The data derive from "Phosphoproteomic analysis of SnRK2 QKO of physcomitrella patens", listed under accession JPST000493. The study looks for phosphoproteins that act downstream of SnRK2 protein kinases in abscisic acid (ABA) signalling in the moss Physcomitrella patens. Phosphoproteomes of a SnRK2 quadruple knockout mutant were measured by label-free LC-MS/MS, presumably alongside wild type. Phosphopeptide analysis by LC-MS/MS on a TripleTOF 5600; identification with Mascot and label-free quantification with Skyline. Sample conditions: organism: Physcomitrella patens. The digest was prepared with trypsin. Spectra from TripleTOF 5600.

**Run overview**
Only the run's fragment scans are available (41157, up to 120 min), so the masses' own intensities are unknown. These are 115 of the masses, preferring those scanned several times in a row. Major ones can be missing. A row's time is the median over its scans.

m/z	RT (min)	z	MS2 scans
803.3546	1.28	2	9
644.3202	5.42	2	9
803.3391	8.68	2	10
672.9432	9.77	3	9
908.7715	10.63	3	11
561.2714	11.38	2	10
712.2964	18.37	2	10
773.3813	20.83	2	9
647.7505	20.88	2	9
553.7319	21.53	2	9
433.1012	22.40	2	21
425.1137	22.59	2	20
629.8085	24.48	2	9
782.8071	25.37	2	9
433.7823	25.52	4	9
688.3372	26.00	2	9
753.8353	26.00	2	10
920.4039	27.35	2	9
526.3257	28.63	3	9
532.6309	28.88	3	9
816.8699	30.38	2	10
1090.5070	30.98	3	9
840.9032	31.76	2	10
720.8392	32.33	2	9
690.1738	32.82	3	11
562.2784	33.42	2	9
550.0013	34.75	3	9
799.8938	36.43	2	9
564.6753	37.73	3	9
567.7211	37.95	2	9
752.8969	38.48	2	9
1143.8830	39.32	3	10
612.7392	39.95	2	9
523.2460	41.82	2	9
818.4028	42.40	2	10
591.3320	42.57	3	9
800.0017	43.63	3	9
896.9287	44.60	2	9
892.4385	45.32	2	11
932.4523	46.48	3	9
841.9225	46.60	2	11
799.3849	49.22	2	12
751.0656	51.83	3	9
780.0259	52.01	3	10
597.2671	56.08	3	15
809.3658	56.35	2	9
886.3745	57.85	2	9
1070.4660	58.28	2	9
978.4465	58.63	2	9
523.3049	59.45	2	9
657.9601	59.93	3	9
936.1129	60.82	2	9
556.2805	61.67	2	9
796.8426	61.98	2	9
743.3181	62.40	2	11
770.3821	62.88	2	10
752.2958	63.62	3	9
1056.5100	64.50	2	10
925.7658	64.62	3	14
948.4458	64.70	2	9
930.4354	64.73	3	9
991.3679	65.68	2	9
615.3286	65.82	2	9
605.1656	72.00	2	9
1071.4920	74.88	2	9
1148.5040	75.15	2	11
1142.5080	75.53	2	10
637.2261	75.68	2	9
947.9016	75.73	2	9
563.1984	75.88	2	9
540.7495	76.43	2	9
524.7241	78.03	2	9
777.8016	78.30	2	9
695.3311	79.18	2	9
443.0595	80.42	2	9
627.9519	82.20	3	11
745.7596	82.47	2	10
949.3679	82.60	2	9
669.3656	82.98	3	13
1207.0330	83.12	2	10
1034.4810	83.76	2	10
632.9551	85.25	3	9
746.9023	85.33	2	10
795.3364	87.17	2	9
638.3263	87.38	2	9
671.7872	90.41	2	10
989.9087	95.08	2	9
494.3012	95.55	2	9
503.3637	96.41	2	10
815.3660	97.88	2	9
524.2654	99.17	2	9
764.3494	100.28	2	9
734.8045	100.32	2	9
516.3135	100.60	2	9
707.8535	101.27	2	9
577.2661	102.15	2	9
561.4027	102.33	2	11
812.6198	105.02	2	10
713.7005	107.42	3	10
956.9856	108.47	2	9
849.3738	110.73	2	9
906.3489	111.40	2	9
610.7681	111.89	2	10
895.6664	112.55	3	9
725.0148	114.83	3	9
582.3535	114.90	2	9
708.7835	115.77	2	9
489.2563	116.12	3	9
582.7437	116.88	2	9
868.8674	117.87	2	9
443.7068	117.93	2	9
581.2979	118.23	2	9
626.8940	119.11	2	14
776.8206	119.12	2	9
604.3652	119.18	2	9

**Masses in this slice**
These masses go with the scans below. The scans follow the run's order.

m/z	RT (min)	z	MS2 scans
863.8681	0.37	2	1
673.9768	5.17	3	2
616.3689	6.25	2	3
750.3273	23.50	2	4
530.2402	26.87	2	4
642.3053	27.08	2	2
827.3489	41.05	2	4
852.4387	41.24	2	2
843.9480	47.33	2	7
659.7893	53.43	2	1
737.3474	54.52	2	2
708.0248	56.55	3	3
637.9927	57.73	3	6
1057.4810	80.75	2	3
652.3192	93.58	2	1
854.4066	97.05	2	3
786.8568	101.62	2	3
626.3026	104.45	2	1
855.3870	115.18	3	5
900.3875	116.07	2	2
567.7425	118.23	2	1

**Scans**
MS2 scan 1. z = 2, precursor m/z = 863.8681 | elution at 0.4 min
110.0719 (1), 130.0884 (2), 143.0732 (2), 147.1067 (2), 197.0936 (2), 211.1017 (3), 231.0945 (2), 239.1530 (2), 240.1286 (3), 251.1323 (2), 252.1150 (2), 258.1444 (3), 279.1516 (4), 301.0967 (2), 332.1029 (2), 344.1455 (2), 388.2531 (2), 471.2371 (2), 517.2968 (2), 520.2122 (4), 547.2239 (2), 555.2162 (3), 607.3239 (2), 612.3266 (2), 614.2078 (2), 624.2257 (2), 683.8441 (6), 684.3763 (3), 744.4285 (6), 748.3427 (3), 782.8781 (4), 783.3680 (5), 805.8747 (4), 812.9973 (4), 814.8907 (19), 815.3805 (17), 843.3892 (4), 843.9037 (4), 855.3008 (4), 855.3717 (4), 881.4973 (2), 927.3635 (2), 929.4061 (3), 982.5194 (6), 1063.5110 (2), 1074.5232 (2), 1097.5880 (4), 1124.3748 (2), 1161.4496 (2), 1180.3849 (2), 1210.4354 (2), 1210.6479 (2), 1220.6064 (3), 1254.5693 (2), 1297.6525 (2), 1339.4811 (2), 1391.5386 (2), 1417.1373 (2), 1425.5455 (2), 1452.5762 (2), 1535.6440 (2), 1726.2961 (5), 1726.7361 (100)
Peptide call: M[Oxidation]DS[Phospho]SLDTHNIELQK
Certainty: 75%
Other possibilities: M[Oxidation]DSS[Phospho]LDTHNIELQK, 20%
Too few site-determining ions to place the modification firmly.
Interpreted peaks under the best match:
- y(3)+, 388.2531
- y(4)+, 517.2968
- y(6)+, 744.4285
- y(7)+, 881.4973
- y(8)+, 982.5194
- y(10)+, 1210.6479
- y(11)+, 1297.6525
- b(10)+, 1210.4354
- b(11)+, 1339.4811
- b(12)+, 1452.5762
- y(1)-NH3+, 130.0884
- y(2)-NH3+, 258.1444
- y(12)-H3PO4++, 683.8441
- p-H3PO4++, 814.8907
- p-NH3++, 855.3717
- p+, 1726.7361
- immonium H, 110.0719

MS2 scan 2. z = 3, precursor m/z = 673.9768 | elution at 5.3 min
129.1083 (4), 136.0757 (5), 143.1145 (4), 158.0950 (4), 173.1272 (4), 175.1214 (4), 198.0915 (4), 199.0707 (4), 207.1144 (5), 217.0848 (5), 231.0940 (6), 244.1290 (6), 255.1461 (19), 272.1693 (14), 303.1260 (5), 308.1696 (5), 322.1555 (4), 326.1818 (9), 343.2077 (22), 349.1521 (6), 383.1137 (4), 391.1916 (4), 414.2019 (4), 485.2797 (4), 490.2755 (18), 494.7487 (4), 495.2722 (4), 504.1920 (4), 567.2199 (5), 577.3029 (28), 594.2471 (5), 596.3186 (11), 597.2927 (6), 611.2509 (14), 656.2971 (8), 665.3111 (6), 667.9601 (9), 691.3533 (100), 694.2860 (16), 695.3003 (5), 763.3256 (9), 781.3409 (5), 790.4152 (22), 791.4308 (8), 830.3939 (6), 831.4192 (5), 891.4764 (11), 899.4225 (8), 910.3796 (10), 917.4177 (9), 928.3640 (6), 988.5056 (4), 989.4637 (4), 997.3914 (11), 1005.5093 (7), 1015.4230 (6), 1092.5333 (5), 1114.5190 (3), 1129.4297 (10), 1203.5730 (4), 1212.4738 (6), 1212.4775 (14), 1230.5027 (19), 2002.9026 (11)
Peptide call: RSS[Phospho]TVTSESNTVNSFAPR
Certainty: 45%
Other possibilities: RS[Phospho]STVTSESNTVNSFAPR, 35%; RSST[Phospho]VTSESNTVNSFAPR, 20%
Too few site-determining ions to place the modification firmly.
Interpreted peaks under the best match:
- y(1)+, 175.1214
- y(2)+, 272.1693
- y(3)+, 343.2077
- y(4)+, 490.2755
- y(5)+, 577.3029
- y(6)+, 691.3533
- y(7)+, 790.4152
- y(8)+, 891.4764
- y(9)+, 1005.5093
- y(10)+, 1092.5333
- b(5)+, 611.2509
- b(8)+, 928.3640
- b(9)+, 1015.4230
- b(10)+, 1129.4297
- b(11)+, 1230.5027
- y(1)-NH3+, 158.0950
- y(2)-NH3+, 255.1461
- y(3)-NH3+, 326.1818
- y(9)-NH3++, 494.7487
- y(11)-H2O+, 1203.5730
- b(4)-H3PO4+, 414.2019
- b(6)-H2O+, 694.2860
- b(8)-H3PO4+, 830.3939
- b(8)-H2O+, 910.3796
- b(9)-H3PO4+, 917.4177
- b(9)-H2O+, 997.3914
- b(11)-H2O+, 1212.4775
- p-H2O+++, 667.9601
- int NSF, 349.1521

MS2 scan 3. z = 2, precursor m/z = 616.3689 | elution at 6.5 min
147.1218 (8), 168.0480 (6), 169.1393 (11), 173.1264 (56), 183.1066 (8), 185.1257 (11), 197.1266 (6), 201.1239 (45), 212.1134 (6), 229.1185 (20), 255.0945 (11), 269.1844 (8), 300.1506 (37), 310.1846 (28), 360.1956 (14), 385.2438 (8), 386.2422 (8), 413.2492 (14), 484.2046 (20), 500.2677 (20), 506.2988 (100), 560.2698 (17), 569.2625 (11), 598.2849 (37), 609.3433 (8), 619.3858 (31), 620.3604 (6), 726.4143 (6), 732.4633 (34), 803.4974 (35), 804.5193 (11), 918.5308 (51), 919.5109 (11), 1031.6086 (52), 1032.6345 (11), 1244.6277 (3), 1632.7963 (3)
Peptide call: SLLDAILPVYK
Certainty: 99%
Other possibilities: none
Interpreted peaks:
- y(4)+, 506.2988
- y(5)+, 619.3858
- y(6)+, 732.4633
- y(7)+, 803.4974
- y(8)+, 918.5308
- y(9)+, 1031.6086
- b(2)+, 201.1239
- b(5)+, 500.2677
- a(2)+, 173.1264
- int PV, 197.1266
- int LD, 229.1185

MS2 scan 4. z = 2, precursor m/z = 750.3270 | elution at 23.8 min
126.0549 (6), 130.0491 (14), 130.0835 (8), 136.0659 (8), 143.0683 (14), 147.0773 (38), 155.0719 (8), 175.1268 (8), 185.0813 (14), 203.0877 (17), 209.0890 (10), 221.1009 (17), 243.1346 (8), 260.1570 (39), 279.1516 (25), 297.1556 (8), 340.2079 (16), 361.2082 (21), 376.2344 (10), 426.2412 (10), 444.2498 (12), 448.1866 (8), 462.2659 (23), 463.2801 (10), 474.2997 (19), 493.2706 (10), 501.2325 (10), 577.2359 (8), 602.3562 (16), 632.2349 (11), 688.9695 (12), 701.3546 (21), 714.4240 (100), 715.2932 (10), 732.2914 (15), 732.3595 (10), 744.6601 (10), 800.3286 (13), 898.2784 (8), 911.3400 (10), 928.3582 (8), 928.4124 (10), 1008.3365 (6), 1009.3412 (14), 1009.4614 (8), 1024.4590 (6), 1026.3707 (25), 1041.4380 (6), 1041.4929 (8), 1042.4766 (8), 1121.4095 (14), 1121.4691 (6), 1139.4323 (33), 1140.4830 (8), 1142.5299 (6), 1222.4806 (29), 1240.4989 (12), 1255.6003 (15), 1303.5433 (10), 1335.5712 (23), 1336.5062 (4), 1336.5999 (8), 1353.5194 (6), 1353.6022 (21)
Peptide call: NVSM[Oxidation]DS[Phospho]PAQITLQ
Certainty: 98%
Other possibilities: none
Interpreted peaks:
- y(1)+, 147.0773
- y(2)+, 260.1570
- y(3)+, 361.2082
- y(4)+, 474.2997
- y(5)+, 602.3562
- b(4)+, 448.1866
- b(9)+, 1026.3707
- b(10)+, 1139.4323
- b(11)+, 1240.4989
- b(12)+, 1353.6022
- y(1)-NH3+, 130.0491
- y(2)-NH3+, 243.1346
- b(6)-H3PO4+, 632.2349
- b(8)-H3PO4+, 800.3286
- b(9)-H2O+, 1008.3365
- b(9)-NH3+, 1009.3412
- b(10)-H3PO4+, 1041.4929
- b(11)-H3PO4+, 1142.5299
- b(11)-H2O+, 1222.4806
- b(12)-H3PO4+, 1255.6003
- b(12)-H2O+, 1335.5712
- p-H3PO4++, 701.3546
- int PAQ, 297.1556

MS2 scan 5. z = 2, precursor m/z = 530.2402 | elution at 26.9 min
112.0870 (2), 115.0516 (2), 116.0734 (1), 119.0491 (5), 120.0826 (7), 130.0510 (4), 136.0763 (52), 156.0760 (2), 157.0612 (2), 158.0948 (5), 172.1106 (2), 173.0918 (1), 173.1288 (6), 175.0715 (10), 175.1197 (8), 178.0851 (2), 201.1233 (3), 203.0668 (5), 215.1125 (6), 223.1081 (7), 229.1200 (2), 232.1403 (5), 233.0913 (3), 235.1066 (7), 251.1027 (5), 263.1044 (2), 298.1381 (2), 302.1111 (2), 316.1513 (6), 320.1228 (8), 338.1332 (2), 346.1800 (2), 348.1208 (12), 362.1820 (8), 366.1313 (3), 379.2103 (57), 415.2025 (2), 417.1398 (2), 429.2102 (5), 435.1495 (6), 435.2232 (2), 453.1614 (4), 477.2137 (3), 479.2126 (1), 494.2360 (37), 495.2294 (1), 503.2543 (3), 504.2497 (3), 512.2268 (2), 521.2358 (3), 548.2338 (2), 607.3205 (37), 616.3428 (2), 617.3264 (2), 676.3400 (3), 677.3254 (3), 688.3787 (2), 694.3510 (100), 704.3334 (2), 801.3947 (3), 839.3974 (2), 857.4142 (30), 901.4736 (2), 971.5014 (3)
Peptide call: DSYSLDFGR
Certainty: 99%
Other possibilities: none
Interpreted peaks:
- y(1)+, 175.1197
- y(2)+, 232.1403
- y(3)+, 379.2103
- y(4)+, 494.2360
- y(5)+, 607.3205
- y(6)+, 694.3510
- y(7)+, 857.4142
- y(7)++, 429.2102
- b(2)+, 203.0668
- b(3)+, 366.1313
- b(4)+, 453.1614
- y(1)-NH3+, 158.0948
- y(2)-NH3+, 215.1125
- y(3)-NH3+, 362.1820
- y(4)-NH3+, 477.2137
- y(6)-H2O+, 676.3400
- y(6)-NH3+, 677.3254
- y(7)-H2O+, 839.3974
- b(3)-H2O+, 348.1208
- b(4)-H2O+, 435.1495
- b(5)-H2O+, 548.2338
- a(2)+, 175.0715
- a(3)+, 338.1332
- p-H2O++, 521.2358
- int SL-CO, 173.1288
- int SL, 201.1233
- int SY-CO, 223.1081
- int LD, 229.1200
- int SY-H2O, 233.0913
- int DF-CO, 235.1066
- int SY, 251.1027
- int DF, 263.1044
- int SLD-H2O, 298.1381
- int SLD, 316.1513
- int DFG, 320.1228
- int YSLD, 479.2126
- immonium R-NH3, 112.0870
- immonium F, 120.0826
- immonium Y, 136.0763

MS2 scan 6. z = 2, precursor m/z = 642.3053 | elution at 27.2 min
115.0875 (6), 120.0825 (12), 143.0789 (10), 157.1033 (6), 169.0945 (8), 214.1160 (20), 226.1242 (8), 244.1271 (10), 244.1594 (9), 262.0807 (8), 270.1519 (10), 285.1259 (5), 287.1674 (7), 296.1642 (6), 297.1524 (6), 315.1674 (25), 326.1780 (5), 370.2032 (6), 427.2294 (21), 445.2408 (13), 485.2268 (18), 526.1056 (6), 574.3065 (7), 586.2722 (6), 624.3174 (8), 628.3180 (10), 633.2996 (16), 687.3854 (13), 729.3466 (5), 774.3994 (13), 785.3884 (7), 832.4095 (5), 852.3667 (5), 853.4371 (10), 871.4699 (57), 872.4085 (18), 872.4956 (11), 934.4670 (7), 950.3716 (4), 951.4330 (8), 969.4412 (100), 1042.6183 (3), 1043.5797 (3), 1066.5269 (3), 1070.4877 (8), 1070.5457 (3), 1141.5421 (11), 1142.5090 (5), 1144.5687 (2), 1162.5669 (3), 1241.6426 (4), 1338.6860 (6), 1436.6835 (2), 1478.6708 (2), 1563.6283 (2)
Peptide call: AAATPSLFGGS[Phospho]PK
Certainty: 98%
Other possibilities: none
Interpreted peaks:
- y(8)+, 872.4085
- y(9)+, 969.4412
- y(9)++, 485.2268
- y(10)+, 1070.4877
- y(11)+, 1141.5421
- b(2)+, 143.0789
- b(3)+, 214.1160
- b(4)+, 315.1674
- y(4)-H3PO4+, 370.2032
- y(5)-H3PO4+, 427.2294
- y(6)-H3PO4+, 574.3065
- y(7)-H3PO4+, 687.3854
- y(8)-H3PO4+, 774.3994
- y(9)-H3PO4+, 871.4699
- y(9)-H2O+, 951.4330
- b(4)-H2O+, 297.1524
- a(2)+, 115.0875
- p-H2O++, 633.2996
- int AAT, 244.1271
- int PSLF, 445.2408
- immonium F, 120.0825

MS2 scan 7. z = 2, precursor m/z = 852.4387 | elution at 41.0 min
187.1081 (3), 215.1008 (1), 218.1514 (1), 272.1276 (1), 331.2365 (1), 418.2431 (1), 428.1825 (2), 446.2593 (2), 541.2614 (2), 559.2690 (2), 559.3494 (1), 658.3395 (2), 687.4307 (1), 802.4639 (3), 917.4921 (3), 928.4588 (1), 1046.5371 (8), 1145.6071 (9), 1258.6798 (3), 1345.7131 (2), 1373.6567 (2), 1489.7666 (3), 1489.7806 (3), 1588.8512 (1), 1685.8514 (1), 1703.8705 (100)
Peptide call: DVGSSLVEDDKIDLAK
Certainty: 99%
Other possibilities: none
Interpreted peaks:
- y(2)+, 218.1514
- y(3)+, 331.2365
- y(4)+, 446.2593
- y(5)+, 559.3494
- y(6)+, 687.4307
- y(7)+, 802.4639
- y(8)+, 917.4921
- y(9)+, 1046.5371
- y(10)+, 1145.6071
- y(11)+, 1258.6798
- y(12)+, 1345.7131
- y(14)+, 1489.7806
- y(15)+, 1588.8512
- b(2)+, 215.1008
- b(3)+, 272.1276
- b(6)+, 559.2690
- b(7)+, 658.3395
- b(13)+, 1373.6567
- b(5)-H2O+, 428.1825
- b(6)-H2O+, 541.2614
- a(2)+, 187.1081
- p+, 1703.8705

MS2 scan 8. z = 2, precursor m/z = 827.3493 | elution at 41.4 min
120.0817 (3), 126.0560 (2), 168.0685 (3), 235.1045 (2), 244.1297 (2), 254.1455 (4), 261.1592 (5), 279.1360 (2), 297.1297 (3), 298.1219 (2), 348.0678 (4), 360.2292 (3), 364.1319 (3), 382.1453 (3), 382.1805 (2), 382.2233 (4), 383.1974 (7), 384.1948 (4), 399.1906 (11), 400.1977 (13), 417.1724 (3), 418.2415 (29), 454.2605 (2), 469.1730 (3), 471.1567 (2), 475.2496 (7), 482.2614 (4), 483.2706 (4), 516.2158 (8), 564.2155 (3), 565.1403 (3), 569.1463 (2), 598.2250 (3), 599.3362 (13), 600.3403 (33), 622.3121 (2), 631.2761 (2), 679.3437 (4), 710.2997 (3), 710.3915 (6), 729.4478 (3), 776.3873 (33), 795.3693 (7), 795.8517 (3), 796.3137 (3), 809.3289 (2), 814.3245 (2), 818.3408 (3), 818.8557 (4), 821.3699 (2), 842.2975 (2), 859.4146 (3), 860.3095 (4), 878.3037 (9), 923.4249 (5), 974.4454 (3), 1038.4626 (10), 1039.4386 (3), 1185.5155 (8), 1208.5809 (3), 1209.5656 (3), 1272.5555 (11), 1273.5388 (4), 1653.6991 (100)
Peptide call: FSM[Oxidation]SFDM[Oxidation]PGFDVNK
Certainty: 99%
Other possibilities: none
Interpreted peaks:
- y(2)+, 261.1592
- y(3)+, 360.2292
- y(4)+, 475.2496
- y(5)+, 622.3121
- y(6)+, 679.3437
- y(7)+, 776.3873
- y(8)+, 923.4249
- y(9)+, 1038.4626
- y(10)+, 1185.5155
- y(11)+, 1272.5555
- y(12)++, 710.2997
- b(2)+, 235.1045
- b(3)+, 382.1453
- b(4)+, 469.1730
- b(7)+, 878.3037
- y(2)-NH3+, 244.1297
- b(3)-H2O+, 364.1319
- b(5)-H2O+, 598.2250
- b(7)-H2O+, 860.3095
- p-H2O++, 818.3408
- p+, 1653.6991
- int PGFD, 417.1724
- immonium F, 120.0817

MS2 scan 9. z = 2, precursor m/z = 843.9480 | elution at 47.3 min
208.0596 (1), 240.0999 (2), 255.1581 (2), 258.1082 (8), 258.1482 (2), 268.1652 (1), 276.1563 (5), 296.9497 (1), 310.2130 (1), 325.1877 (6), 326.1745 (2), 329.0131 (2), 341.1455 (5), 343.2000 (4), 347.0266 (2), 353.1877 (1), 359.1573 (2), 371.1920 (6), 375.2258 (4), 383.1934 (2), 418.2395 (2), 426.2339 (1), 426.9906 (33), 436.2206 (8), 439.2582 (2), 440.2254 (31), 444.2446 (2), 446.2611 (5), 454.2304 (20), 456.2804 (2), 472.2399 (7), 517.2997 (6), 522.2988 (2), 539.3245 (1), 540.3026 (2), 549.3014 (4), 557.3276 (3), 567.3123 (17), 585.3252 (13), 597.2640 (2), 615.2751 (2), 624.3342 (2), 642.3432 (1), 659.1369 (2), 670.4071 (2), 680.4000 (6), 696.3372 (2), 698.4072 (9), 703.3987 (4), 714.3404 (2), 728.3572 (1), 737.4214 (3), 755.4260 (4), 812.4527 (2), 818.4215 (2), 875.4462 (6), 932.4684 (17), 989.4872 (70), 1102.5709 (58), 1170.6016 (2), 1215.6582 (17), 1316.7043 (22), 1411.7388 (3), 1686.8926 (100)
Peptide call: EGAITIIGGGDSVAAVEK
Certainty: 99%
Other possibilities: none
Interpreted peaks:
- y(2)+, 276.1563
- y(3)+, 375.2258
- y(4)+, 446.2611
- y(5)+, 517.2997
- y(7)+, 703.3987
- y(8)+, 818.4215
- y(9)+, 875.4462
- y(10)+, 932.4684
- y(11)+, 989.4872
- y(12)+, 1102.5709
- y(13)+, 1215.6582
- y(14)+, 1316.7043
- b(3)+, 258.1082
- b(4)+, 371.1920
- b(5)+, 472.2399
- b(6)+, 585.3252
- b(7)+, 698.4072
- b(8)+, 755.4260
- b(9)+, 812.4527
- b(13)+, 1170.6016
- b(16)+, 1411.7388
- y(2)-H2O+, 258.1482
- b(3)-H2O+, 240.0999
- b(5)-H2O+, 454.2304
- b(6)-H2O+, 567.3123
- b(7)-H2O+, 680.4000
- b(8)-H2O+, 737.4214
- a(4)+, 343.2000
- a(5)+, 444.2446
- a(6)+, 557.3276
- p+, 1686.8926
- int GDSV, 359.1573

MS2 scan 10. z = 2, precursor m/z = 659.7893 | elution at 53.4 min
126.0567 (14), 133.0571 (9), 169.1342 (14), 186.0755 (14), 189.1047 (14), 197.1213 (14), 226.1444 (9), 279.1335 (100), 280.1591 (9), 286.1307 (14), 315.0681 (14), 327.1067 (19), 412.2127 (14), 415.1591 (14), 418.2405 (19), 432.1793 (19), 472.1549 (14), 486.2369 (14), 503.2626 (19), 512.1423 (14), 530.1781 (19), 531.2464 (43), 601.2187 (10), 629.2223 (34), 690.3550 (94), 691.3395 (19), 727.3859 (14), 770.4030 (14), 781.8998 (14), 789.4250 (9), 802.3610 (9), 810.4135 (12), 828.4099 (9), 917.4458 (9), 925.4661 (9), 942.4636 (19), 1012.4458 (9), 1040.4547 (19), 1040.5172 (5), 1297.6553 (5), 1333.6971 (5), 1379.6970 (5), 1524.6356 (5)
Peptide call: S[Phospho]FSNIPVTNPY
Certainty: 70%
Other possibilities: SFS[Phospho]NIPVTNPY, 30%
Too few site-determining ions to place the modification firmly.
Interpreted peaks under the best match:
- y(2)+, 279.1335
- y(6)+, 690.3550
- b(2)+, 315.0681
- b(5)+, 629.2223
- b(9)+, 1040.4547
- b(5)-H3PO4+, 531.2464
- b(7)-H3PO4+, 727.3859
- b(8)-H3PO4+, 828.4099
- b(9)-H3PO4+, 942.4636
- a(9)+, 1012.4458

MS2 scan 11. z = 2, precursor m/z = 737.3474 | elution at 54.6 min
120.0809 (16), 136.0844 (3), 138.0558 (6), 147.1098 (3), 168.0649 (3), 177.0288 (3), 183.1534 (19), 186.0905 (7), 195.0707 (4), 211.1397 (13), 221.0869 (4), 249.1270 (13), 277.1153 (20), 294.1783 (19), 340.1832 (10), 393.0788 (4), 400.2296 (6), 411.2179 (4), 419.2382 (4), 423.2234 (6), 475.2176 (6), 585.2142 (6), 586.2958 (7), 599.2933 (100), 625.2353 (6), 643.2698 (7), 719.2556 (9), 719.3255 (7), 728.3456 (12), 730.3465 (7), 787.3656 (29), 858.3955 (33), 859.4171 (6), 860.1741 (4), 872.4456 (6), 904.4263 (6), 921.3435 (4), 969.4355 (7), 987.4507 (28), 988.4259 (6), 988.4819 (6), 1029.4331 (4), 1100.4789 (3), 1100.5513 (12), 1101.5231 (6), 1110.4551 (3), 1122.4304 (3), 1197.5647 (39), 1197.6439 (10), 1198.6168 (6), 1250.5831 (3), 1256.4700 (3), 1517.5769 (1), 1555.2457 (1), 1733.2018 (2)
Peptide call: FEPLEAGSGYEFK
Certainty: 99%
Other possibilities: none
Interpreted peaks:
- y(2)+, 294.1783
- y(3)+, 423.2234
- y(4)+, 586.2958
- y(6)+, 730.3465
- y(7)+, 787.3656
- y(8)+, 858.3955
- y(9)+, 987.4507
- y(11)+, 1197.5647
- y(11)++, 599.2933
- b(2)+, 277.1153
- y(9)-H2O+, 969.4355
- a(2)+, 249.1270
- p-H2O++, 728.3456
- immonium F, 120.0809

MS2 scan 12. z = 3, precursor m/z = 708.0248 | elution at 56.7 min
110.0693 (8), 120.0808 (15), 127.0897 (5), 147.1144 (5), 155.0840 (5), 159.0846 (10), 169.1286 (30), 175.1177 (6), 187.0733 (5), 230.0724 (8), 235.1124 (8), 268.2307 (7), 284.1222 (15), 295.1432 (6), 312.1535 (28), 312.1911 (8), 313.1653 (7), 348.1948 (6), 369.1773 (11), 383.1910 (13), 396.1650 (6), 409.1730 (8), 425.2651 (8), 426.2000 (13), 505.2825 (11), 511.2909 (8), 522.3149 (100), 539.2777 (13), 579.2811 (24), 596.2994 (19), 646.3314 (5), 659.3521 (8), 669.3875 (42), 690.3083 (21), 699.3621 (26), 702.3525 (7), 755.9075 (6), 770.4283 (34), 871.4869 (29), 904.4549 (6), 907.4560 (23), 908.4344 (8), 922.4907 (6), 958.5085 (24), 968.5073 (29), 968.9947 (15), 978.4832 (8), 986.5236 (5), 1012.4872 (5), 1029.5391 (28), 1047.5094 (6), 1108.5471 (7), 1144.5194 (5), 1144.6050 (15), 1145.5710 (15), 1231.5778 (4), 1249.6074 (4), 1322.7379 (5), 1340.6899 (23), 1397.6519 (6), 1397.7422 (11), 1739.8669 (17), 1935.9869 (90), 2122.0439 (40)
Peptide call: GEPVDNLGPVDASTTFPIHR
Certainty: 99%
Other possibilities: none
Interpreted peaks:
- y(1)+, 175.1177
- y(3)+, 425.2651
- y(4)+, 522.3149
- y(5)+, 669.3875
- y(6)+, 770.4283
- y(7)+, 871.4869
- y(8)+, 958.5085
- y(9)+, 1029.5391
- y(12)+, 1340.6899
- y(13)+, 1397.7422
- y(13)++, 699.3621
- y(14)++, 755.9075
- y(16)+, 1739.8669
- y(18)+, 1935.9869
- y(18)++, 968.5073
- b(2)+, 187.0733
- b(3)+, 284.1222
- b(4)+, 383.1910
- b(10)+, 978.4832
- y(4)-NH3+, 505.2825
- p-NH3+++, 702.3525
- p+, 2122.0439
- int PVD, 312.1535
- int GPVD, 369.1773
- int PVDN, 426.2000
- int PVDNL, 539.2777
- int PVDNLG, 596.2994
- immonium H, 110.0693
- immonium F, 120.0808

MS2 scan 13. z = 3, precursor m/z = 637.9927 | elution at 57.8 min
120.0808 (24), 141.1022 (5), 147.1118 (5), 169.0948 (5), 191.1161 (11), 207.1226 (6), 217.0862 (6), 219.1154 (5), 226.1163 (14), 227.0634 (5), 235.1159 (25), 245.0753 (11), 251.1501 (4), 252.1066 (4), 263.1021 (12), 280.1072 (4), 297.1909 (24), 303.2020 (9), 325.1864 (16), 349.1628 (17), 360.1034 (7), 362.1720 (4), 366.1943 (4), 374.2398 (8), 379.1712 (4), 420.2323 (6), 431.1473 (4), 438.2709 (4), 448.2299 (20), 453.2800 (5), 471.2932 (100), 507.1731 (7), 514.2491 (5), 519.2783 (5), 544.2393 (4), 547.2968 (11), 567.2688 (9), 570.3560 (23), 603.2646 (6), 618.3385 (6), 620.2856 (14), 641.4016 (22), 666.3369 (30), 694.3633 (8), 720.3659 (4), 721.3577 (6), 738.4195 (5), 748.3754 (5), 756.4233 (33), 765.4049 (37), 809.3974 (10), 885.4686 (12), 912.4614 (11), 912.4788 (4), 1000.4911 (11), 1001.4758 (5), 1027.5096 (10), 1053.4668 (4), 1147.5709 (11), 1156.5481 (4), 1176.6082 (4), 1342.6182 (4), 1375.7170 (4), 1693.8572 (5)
Peptide call: AFPHNVVFDEDAVPAGVK
Certainty: 99%
Other possibilities: none
Interpreted peaks:
- y(1)+, 147.1118
- y(3)+, 303.2020
- y(4)+, 374.2398
- y(5)+, 471.2932
- y(6)+, 570.3560
- y(7)+, 641.4016
- y(8)+, 756.4233
- y(9)+, 885.4686
- y(10)+, 1000.4911
- y(11)+, 1147.5709
- y(16)+, 1693.8572
- b(2)+, 219.1154
- b(5)+, 567.2688
- b(6)+, 666.3369
- b(7)+, 765.4049
- b(8)+, 912.4788
- b(9)+, 1027.5096
- b(9)++, 514.2491
- b(10)+, 1156.5481
- b(12)+, 1342.6182
- y(8)-H2O+, 738.4195
- y(14)-H2O++, 721.3577
- y(17)-NH3++, 912.4614
- b(7)-NH3+, 748.3754
- b(8)-NH3++, 448.2299
- a(2)+, 191.1161
- int DE, 245.0753
- int FD, 263.1021
- int VPAG, 325.1864
- int PHN, 349.1628
- int DED, 360.1034
- int VFD, 362.1720
- int FDED, 507.1731
- int PHNVV, 547.2968
- int PHNVVF, 694.3633
- immonium F, 120.0808

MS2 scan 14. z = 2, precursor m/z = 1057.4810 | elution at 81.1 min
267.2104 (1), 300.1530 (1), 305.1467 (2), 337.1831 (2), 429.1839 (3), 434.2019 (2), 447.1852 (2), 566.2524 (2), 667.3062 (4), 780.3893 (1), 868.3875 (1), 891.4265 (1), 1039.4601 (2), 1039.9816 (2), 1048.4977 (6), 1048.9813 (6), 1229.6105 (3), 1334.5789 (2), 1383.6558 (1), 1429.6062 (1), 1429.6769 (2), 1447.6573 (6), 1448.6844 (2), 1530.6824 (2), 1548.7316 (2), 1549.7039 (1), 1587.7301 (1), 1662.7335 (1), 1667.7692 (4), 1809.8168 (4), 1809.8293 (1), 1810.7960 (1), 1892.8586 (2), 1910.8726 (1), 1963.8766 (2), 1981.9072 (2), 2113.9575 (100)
Peptide call: ELGVPIVMHDY[Phospho]LTGGFTAN
Certainty: 85%
Other possibilities: none
Interpreted peaks:
- y(3)+, 305.1467
- y(6)+, 566.2524
- y(7)+, 667.3062
- y(8)+, 780.3893
- b(3)+, 300.1530
- b(11)+, 1334.5789
- b(12)+, 1447.6573
- b(13)+, 1548.7316
- b(15)+, 1662.7335
- b(16)+, 1809.8293
- b(17)+, 1910.8726
- b(18)+, 1981.9072
- y(4)-H2O+, 434.2019
- b(12)-H2O+, 1429.6769
- b(13)-H2O+, 1530.6824
- b(14)-H2O+, 1587.7301
- b(17)-H2O+, 1892.8586
- b(18)-H2O+, 1963.8766
- p-H2O++, 1048.4977
- p-NH3++, 1048.9813
- p+, 2113.9575

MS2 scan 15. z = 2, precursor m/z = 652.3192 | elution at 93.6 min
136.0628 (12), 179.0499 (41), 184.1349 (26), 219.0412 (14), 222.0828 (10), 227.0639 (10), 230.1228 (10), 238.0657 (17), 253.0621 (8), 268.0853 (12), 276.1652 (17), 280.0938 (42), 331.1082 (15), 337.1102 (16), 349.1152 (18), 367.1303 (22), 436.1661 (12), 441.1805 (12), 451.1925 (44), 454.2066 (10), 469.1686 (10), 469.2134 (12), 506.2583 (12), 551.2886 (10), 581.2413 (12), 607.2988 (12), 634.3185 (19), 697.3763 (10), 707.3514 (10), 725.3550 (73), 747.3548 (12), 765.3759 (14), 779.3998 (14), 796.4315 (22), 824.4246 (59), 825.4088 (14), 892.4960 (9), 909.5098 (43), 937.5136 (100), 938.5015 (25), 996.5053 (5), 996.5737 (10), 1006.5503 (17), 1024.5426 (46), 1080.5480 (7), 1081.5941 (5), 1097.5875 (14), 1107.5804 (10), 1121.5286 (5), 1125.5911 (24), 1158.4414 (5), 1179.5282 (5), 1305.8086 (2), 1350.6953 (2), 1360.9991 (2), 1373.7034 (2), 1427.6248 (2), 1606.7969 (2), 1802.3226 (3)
Peptide call: RPVNEEVISTC[Carbamidomethyl]
Certainty: 99%
Other possibilities: none
Interpreted peaks:
- y(1)+, 179.0499
- y(2)+, 280.0938
- y(3)+, 367.1303
- b(6)+, 725.3550
- b(7)+, 824.4246
- b(8)+, 937.5136
- b(9)+, 1024.5426
- b(10)+, 1125.5911
- y(3)-H2O+, 349.1152
- b(6)-H2O+, 707.3514
- b(9)-H2O+, 1006.5503
- b(10)-H2O+, 1107.5804
- a(7)+, 796.4315
- a(8)+, 909.5098

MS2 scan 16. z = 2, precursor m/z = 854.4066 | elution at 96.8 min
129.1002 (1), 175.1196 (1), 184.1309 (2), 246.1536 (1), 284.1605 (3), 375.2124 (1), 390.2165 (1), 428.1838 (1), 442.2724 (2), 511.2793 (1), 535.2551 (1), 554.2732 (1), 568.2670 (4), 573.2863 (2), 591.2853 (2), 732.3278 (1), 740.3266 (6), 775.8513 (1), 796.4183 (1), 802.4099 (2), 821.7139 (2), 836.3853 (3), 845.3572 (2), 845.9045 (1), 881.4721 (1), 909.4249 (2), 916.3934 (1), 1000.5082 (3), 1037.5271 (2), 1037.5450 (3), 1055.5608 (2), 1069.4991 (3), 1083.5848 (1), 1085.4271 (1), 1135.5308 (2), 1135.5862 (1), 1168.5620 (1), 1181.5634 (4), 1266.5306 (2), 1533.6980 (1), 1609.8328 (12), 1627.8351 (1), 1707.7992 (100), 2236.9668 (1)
Peptide call: STLVGDPEGSRS[Phospho]PVAR
Certainty: 65%
Other possibilities: STLVGDPEGS[Phospho]RSPVAR, 20%
Too few site-determining ions to place the modification firmly.
Interpreted peaks under the best match:
- y(1)+, 175.1196
- y(2)+, 246.1536
- y(4)+, 442.2724
- y(8)+, 909.4249
- y(10)+, 1135.5308
- y(10)++, 568.2670
- b(6)+, 573.2863
- b(12)+, 1266.5306
- b(15)+, 1533.6980
- y(10)-H3PO4+, 1037.5450
- b(3)-H2O+, 284.1605
- b(12)-H3PO4+, 1168.5620
- p-NH3++, 845.9045
- p+, 1707.7992

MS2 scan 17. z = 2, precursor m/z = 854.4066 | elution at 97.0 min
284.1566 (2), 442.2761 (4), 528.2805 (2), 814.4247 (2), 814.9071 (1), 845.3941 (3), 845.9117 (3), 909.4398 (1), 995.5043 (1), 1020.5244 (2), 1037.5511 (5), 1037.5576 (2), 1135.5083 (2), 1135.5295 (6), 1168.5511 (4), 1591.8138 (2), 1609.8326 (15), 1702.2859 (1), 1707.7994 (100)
Peptide call: STLVGDPEGSRS[Phospho]PVAR
Certainty: 50%
Other possibilities: STLVGDPEGS[Phospho]RSPVAR, 10%
Too few site-determining ions to place the modification firmly.
Interpreted peaks under the best match:
- y(4)+, 442.2761
- y(8)+, 909.4398
- y(10)+, 1135.5295
- y(10)-H3PO4+, 1037.5511
- b(3)-H2O+, 284.1566
- b(12)-H3PO4+, 1168.5511
- p-H2O++, 845.3941
- p+, 1707.7994

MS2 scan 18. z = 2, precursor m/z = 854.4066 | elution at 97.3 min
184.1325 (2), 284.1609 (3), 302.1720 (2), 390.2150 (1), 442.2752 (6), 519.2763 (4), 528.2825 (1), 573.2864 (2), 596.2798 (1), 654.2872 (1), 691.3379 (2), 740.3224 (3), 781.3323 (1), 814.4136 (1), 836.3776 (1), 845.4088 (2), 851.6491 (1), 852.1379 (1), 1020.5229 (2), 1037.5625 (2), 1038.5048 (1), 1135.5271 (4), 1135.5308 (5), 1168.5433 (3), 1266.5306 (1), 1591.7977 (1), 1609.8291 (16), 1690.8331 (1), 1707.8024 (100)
Peptide call: STLVGDPEGSRS[Phospho]PVAR
Certainty: 70%
Other possibilities: STLVGDPEGS[Phospho]RSPVAR, 20%
Too few site-determining ions to place the modification firmly.
Interpreted peaks under the best match:
- y(4)+, 442.2752
- y(10)+, 1135.5271
- y(12)++, 654.2872
- b(3)+, 302.1720
- b(6)+, 573.2864
- b(12)+, 1266.5306
- y(10)-H3PO4++, 519.2763
- b(3)-H2O+, 284.1609
- p+, 1707.8024

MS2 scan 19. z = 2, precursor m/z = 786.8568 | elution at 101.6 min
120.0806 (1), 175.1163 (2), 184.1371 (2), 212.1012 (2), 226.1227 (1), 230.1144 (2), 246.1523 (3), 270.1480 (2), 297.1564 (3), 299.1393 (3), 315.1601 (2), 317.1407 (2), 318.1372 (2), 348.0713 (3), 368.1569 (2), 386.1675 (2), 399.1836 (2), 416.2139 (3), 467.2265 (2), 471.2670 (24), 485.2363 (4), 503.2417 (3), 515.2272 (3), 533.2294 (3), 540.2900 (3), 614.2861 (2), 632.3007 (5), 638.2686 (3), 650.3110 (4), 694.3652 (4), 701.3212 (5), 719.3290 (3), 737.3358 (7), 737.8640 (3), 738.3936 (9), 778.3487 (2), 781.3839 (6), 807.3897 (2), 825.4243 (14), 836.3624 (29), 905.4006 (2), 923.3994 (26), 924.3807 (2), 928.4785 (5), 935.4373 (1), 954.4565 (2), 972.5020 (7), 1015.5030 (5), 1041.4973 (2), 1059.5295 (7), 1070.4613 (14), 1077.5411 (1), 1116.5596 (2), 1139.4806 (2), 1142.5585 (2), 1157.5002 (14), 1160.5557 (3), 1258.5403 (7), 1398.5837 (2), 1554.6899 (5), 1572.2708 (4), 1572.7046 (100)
Peptide call: VSQTSFSPTS[Phospho]PQAR
Certainty: 99%
Other possibilities: none
Interpreted peaks:
- y(1)+, 175.1163
- y(2)+, 246.1523
- y(4)+, 471.2670
- y(5)+, 638.2686
- y(7)+, 836.3624
- y(8)+, 923.3994
- y(9)+, 1070.4613
- y(10)+, 1157.5002
- y(11)+, 1258.5403
- b(3)+, 315.1601
- b(4)+, 416.2139
- b(5)+, 503.2417
- b(6)+, 650.3110
- b(7)+, 737.3358
- b(9)+, 935.4373
- b(13)+, 1398.5837
- y(5)-H3PO4+, 540.2900
- y(7)-H3PO4+, 738.3936
- y(8)-H3PO4+, 825.4243
- y(8)-H2O+, 905.4006
- y(9)-H3PO4+, 972.5020
- y(10)-H3PO4+, 1059.5295
- y(10)-H2O+, 1139.4806
- y(11)-H3PO4+, 1160.5557
- b(3)-H2O+, 297.1564
- b(4)-NH3+, 399.1836
- b(5)-H2O+, 485.2363
- b(6)-H2O+, 632.3007
- b(7)-H2O+, 719.3290
- p-H3PO4++, 737.8640
- p-NH3++, 778.3487
- p+, 1572.7046
- int QT-H2O, 212.1012
- int QT, 230.1144
- immonium F, 120.0806

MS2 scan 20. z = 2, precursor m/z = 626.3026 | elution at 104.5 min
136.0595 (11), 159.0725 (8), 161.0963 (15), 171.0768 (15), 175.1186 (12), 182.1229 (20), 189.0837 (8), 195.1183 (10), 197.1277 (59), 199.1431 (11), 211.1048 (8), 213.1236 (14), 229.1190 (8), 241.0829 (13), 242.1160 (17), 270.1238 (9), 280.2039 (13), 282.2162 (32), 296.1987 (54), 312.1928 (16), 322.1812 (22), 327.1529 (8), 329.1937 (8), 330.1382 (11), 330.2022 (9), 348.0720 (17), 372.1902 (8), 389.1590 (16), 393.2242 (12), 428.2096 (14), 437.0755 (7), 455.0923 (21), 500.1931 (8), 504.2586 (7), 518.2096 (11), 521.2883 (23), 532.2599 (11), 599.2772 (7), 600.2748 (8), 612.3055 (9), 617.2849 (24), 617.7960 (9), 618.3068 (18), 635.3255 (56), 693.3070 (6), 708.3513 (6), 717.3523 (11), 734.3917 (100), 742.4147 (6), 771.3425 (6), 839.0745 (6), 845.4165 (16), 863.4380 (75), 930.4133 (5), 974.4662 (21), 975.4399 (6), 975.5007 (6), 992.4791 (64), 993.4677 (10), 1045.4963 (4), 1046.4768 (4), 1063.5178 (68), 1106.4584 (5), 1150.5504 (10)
Peptide call: TSAEEVNQAFR
Certainty: 99%
Other possibilities: none
Interpreted peaks:
- y(1)+, 175.1186
- y(2)+, 322.1812
- y(3)+, 393.2242
- y(4)+, 521.2883
- y(5)+, 635.3255
- y(6)+, 734.3917
- y(7)+, 863.4380
- y(8)+, 992.4791
- y(9)+, 1063.5178
- y(9)++, 532.2599
- y(10)+, 1150.5504
- b(2)+, 189.0837
- b(5)+, 518.2096
- b(6)+, 617.2849
- b(9)+, 930.4133
- y(4)-NH3+, 504.2586
- y(5)-NH3+, 618.3068
- y(7)-H2O+, 845.4165
- y(8)-H2O+, 974.4662
- y(8)-NH3+, 975.4399
- y(9)-H2O+, 1045.4963
- y(9)-NH3+, 1046.4768
- b(2)-H2O+, 171.0768
- b(3)-H2O+, 242.1160
- b(5)-H2O+, 500.1931
- p-NH3++, 617.7960
- int EV, 229.1190

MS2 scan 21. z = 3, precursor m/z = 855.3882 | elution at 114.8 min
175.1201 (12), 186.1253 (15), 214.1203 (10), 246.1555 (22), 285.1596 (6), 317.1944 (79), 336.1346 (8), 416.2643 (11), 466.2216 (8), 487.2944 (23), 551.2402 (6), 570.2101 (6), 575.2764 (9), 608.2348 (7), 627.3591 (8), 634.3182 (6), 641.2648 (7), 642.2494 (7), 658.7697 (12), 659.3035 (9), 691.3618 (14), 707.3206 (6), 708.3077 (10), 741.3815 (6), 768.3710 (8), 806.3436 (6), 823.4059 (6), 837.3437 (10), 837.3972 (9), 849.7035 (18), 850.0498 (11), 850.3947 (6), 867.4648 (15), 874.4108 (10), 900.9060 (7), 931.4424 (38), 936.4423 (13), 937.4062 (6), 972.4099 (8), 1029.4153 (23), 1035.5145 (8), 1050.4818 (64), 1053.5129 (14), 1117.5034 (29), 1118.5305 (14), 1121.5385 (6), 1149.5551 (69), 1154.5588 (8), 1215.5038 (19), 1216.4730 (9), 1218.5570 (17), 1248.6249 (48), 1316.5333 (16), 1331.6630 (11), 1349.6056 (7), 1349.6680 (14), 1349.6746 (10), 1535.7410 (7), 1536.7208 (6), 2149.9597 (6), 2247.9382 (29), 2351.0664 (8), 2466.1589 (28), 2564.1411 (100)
Peptide call: NVASESHEPVVVTGEGS[Phospho]NGM[Oxidation]AVAAR
Certainty: 99%
Other possibilities: none
Interpreted peaks:
- y(1)+, 175.1201
- y(2)+, 246.1555
- y(3)+, 317.1944
- y(4)+, 416.2643
- y(5)+, 487.2944
- y(7)+, 691.3618
- y(9)+, 972.4099
- y(10)+, 1029.4153
- y(12)+, 1215.5038
- y(12)++, 608.2348
- y(13)+, 1316.5333
- y(13)++, 658.7697
- y(14)++, 708.3077
- y(23)+, 2351.0664
- b(2)+, 214.1203
- b(3)+, 285.1596
- b(10)+, 1050.4818
- b(11)+, 1149.5551
- b(11)++, 575.2764
- b(12)+, 1248.6249
- b(13)+, 1349.6680
- b(15)+, 1535.7410
- b(15)++, 768.3710
- b(18)++, 937.4062
- b(22)+, 2247.9382
- y(7)-CH4SO+, 627.3591
- y(9)-H3PO4+, 874.4108
- y(10)-H3PO4+, 931.4424
- y(10)-H3PO4++, 466.2216
- y(12)-H3PO4+, 1117.5034
- y(13)-H3PO4+, 1218.5570
- y(14)-H3PO4++, 659.3035
- b(7)-H2O+, 707.3206
- b(8)-NH3+, 837.3437
- b(13)-H2O+, 1331.6630
- b(22)-H3PO4+, 2149.9597
- a(2)+, 186.1253
- p-NH3+++, 849.7035
- p+, 2564.1411

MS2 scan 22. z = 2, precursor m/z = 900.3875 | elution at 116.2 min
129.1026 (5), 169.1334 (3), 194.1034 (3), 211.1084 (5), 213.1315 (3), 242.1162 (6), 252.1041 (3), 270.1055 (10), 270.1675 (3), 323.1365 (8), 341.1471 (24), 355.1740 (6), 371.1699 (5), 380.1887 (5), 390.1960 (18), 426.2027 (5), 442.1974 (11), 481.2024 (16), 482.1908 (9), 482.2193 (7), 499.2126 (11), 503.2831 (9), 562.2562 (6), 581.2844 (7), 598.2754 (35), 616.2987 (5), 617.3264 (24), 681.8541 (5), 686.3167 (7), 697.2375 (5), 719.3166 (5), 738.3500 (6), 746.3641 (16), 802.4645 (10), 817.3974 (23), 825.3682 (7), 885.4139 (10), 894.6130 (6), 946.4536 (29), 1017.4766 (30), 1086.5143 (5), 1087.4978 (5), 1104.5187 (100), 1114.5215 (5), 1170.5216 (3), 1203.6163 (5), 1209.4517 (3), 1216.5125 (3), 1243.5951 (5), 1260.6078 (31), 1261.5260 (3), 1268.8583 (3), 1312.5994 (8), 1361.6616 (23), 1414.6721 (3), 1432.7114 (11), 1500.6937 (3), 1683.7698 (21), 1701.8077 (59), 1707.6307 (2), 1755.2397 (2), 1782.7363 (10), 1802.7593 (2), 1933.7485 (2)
Peptide call: AS[Phospho]Q[Deamidated]ATGVSAEAENLNEK
Certainty: 90%
Other possibilities: none
Interpreted peaks:
- y(3)+, 390.1960
- y(4)+, 503.2831
- y(5)+, 617.3264
- y(6)+, 746.3641
- y(7)+, 817.3974
- y(8)+, 946.4536
- y(9)+, 1017.4766
- y(10)+, 1104.5187
- y(12)+, 1260.6078
- y(13)+, 1361.6616
- y(14)+, 1432.7114
- y(1)-H2O+, 129.1026
- y(10)-H2O+, 1086.5143
- y(10)-NH3+, 1087.4978
- y(12)-NH3+, 1243.5951
- y(14)-H2O+, 1414.6721
- b(3)-H3PO4+, 270.1055
- b(4)-H3PO4+, 341.1471
- b(5)-H3PO4+, 442.1974
- b(6)-H3PO4+, 499.2126
- b(7)-H3PO4+, 598.2754
- b(14)-H3PO4+, 1312.5994

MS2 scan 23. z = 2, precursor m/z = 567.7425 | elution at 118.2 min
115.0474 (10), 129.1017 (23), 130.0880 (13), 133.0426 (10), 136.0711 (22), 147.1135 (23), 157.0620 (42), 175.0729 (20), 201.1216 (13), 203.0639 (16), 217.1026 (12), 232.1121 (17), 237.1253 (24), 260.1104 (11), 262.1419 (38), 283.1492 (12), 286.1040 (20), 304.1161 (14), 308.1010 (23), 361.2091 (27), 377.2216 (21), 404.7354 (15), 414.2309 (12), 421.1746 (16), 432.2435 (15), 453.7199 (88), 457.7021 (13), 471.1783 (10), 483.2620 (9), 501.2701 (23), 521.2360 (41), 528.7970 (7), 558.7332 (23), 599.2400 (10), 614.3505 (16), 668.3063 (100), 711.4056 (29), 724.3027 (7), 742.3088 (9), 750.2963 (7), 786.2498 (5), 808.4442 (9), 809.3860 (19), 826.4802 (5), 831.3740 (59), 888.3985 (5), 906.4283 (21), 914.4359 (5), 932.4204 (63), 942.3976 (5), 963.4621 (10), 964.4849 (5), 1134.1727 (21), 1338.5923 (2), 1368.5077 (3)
Peptide call: SDTYFC[Carbamidomethyl]VDK
Certainty: 99%
Other possibilities: none
Interpreted peaks:
- y(1)+, 147.1135
- y(2)+, 262.1419
- y(3)+, 361.2091
- y(4)+, 521.2360
- y(5)+, 668.3063
- y(6)+, 831.3740
- y(7)+, 932.4204
- b(2)+, 203.0639
- b(3)+, 304.1161
- y(1)-H2O+, 129.1017
- y(1)-NH3+, 130.0880
- y(7)-H2O++, 457.7021
- b(3)-H2O+, 286.1040
- a(2)+, 175.0729
- p-H2O++, 558.7332
- immonium C(cam), 133.0426

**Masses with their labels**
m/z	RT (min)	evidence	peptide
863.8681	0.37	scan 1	M[Oxidation]DS[Phospho]SLDTHNIELQK (site uncertain)
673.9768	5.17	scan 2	RSS[Phospho]TVTSESNTVNSFAPR (site uncertain)
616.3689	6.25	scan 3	SLLDAILPVYK
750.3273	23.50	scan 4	NVSM[Oxidation]DS[Phospho]PAQITLQ
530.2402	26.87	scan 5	DSYSLDFGR
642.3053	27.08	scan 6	AAATPSLFGGS[Phospho]PK
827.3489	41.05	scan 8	FSM[Oxidation]SFDM[Oxidation]PGFDVNK
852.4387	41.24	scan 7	DVGSSLVEDDKIDLAK
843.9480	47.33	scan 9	EGAITIIGGGDSVAAVEK
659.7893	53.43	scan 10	S[Phospho]FSNIPVTNPY (site uncertain)
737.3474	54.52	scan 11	FEPLEAGSGYEFK
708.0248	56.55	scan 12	GEPVDNLGPVDASTTFPIHR
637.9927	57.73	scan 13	AFPHNVVFDEDAVPAGVK
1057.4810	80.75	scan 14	ELGVPIVMHDY[Phospho]LTGGFTAN
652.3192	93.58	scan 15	RPVNEEVISTC[Carbamidomethyl]
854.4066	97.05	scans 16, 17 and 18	STLVGDPEGSRS[Phospho]PVAR (site uncertain)
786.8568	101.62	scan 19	VSQTSFSPTS[Phospho]PQAR
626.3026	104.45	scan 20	TSAEEVNQAFR
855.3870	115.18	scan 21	NVASESHEPVVVTGEGS[Phospho]NGM[Oxidation]AVAAR
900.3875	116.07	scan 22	AS[Phospho]Q[Deamidated]ATGVSAEAENLNEK
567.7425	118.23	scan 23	SDTYFC[Carbamidomethyl]VDK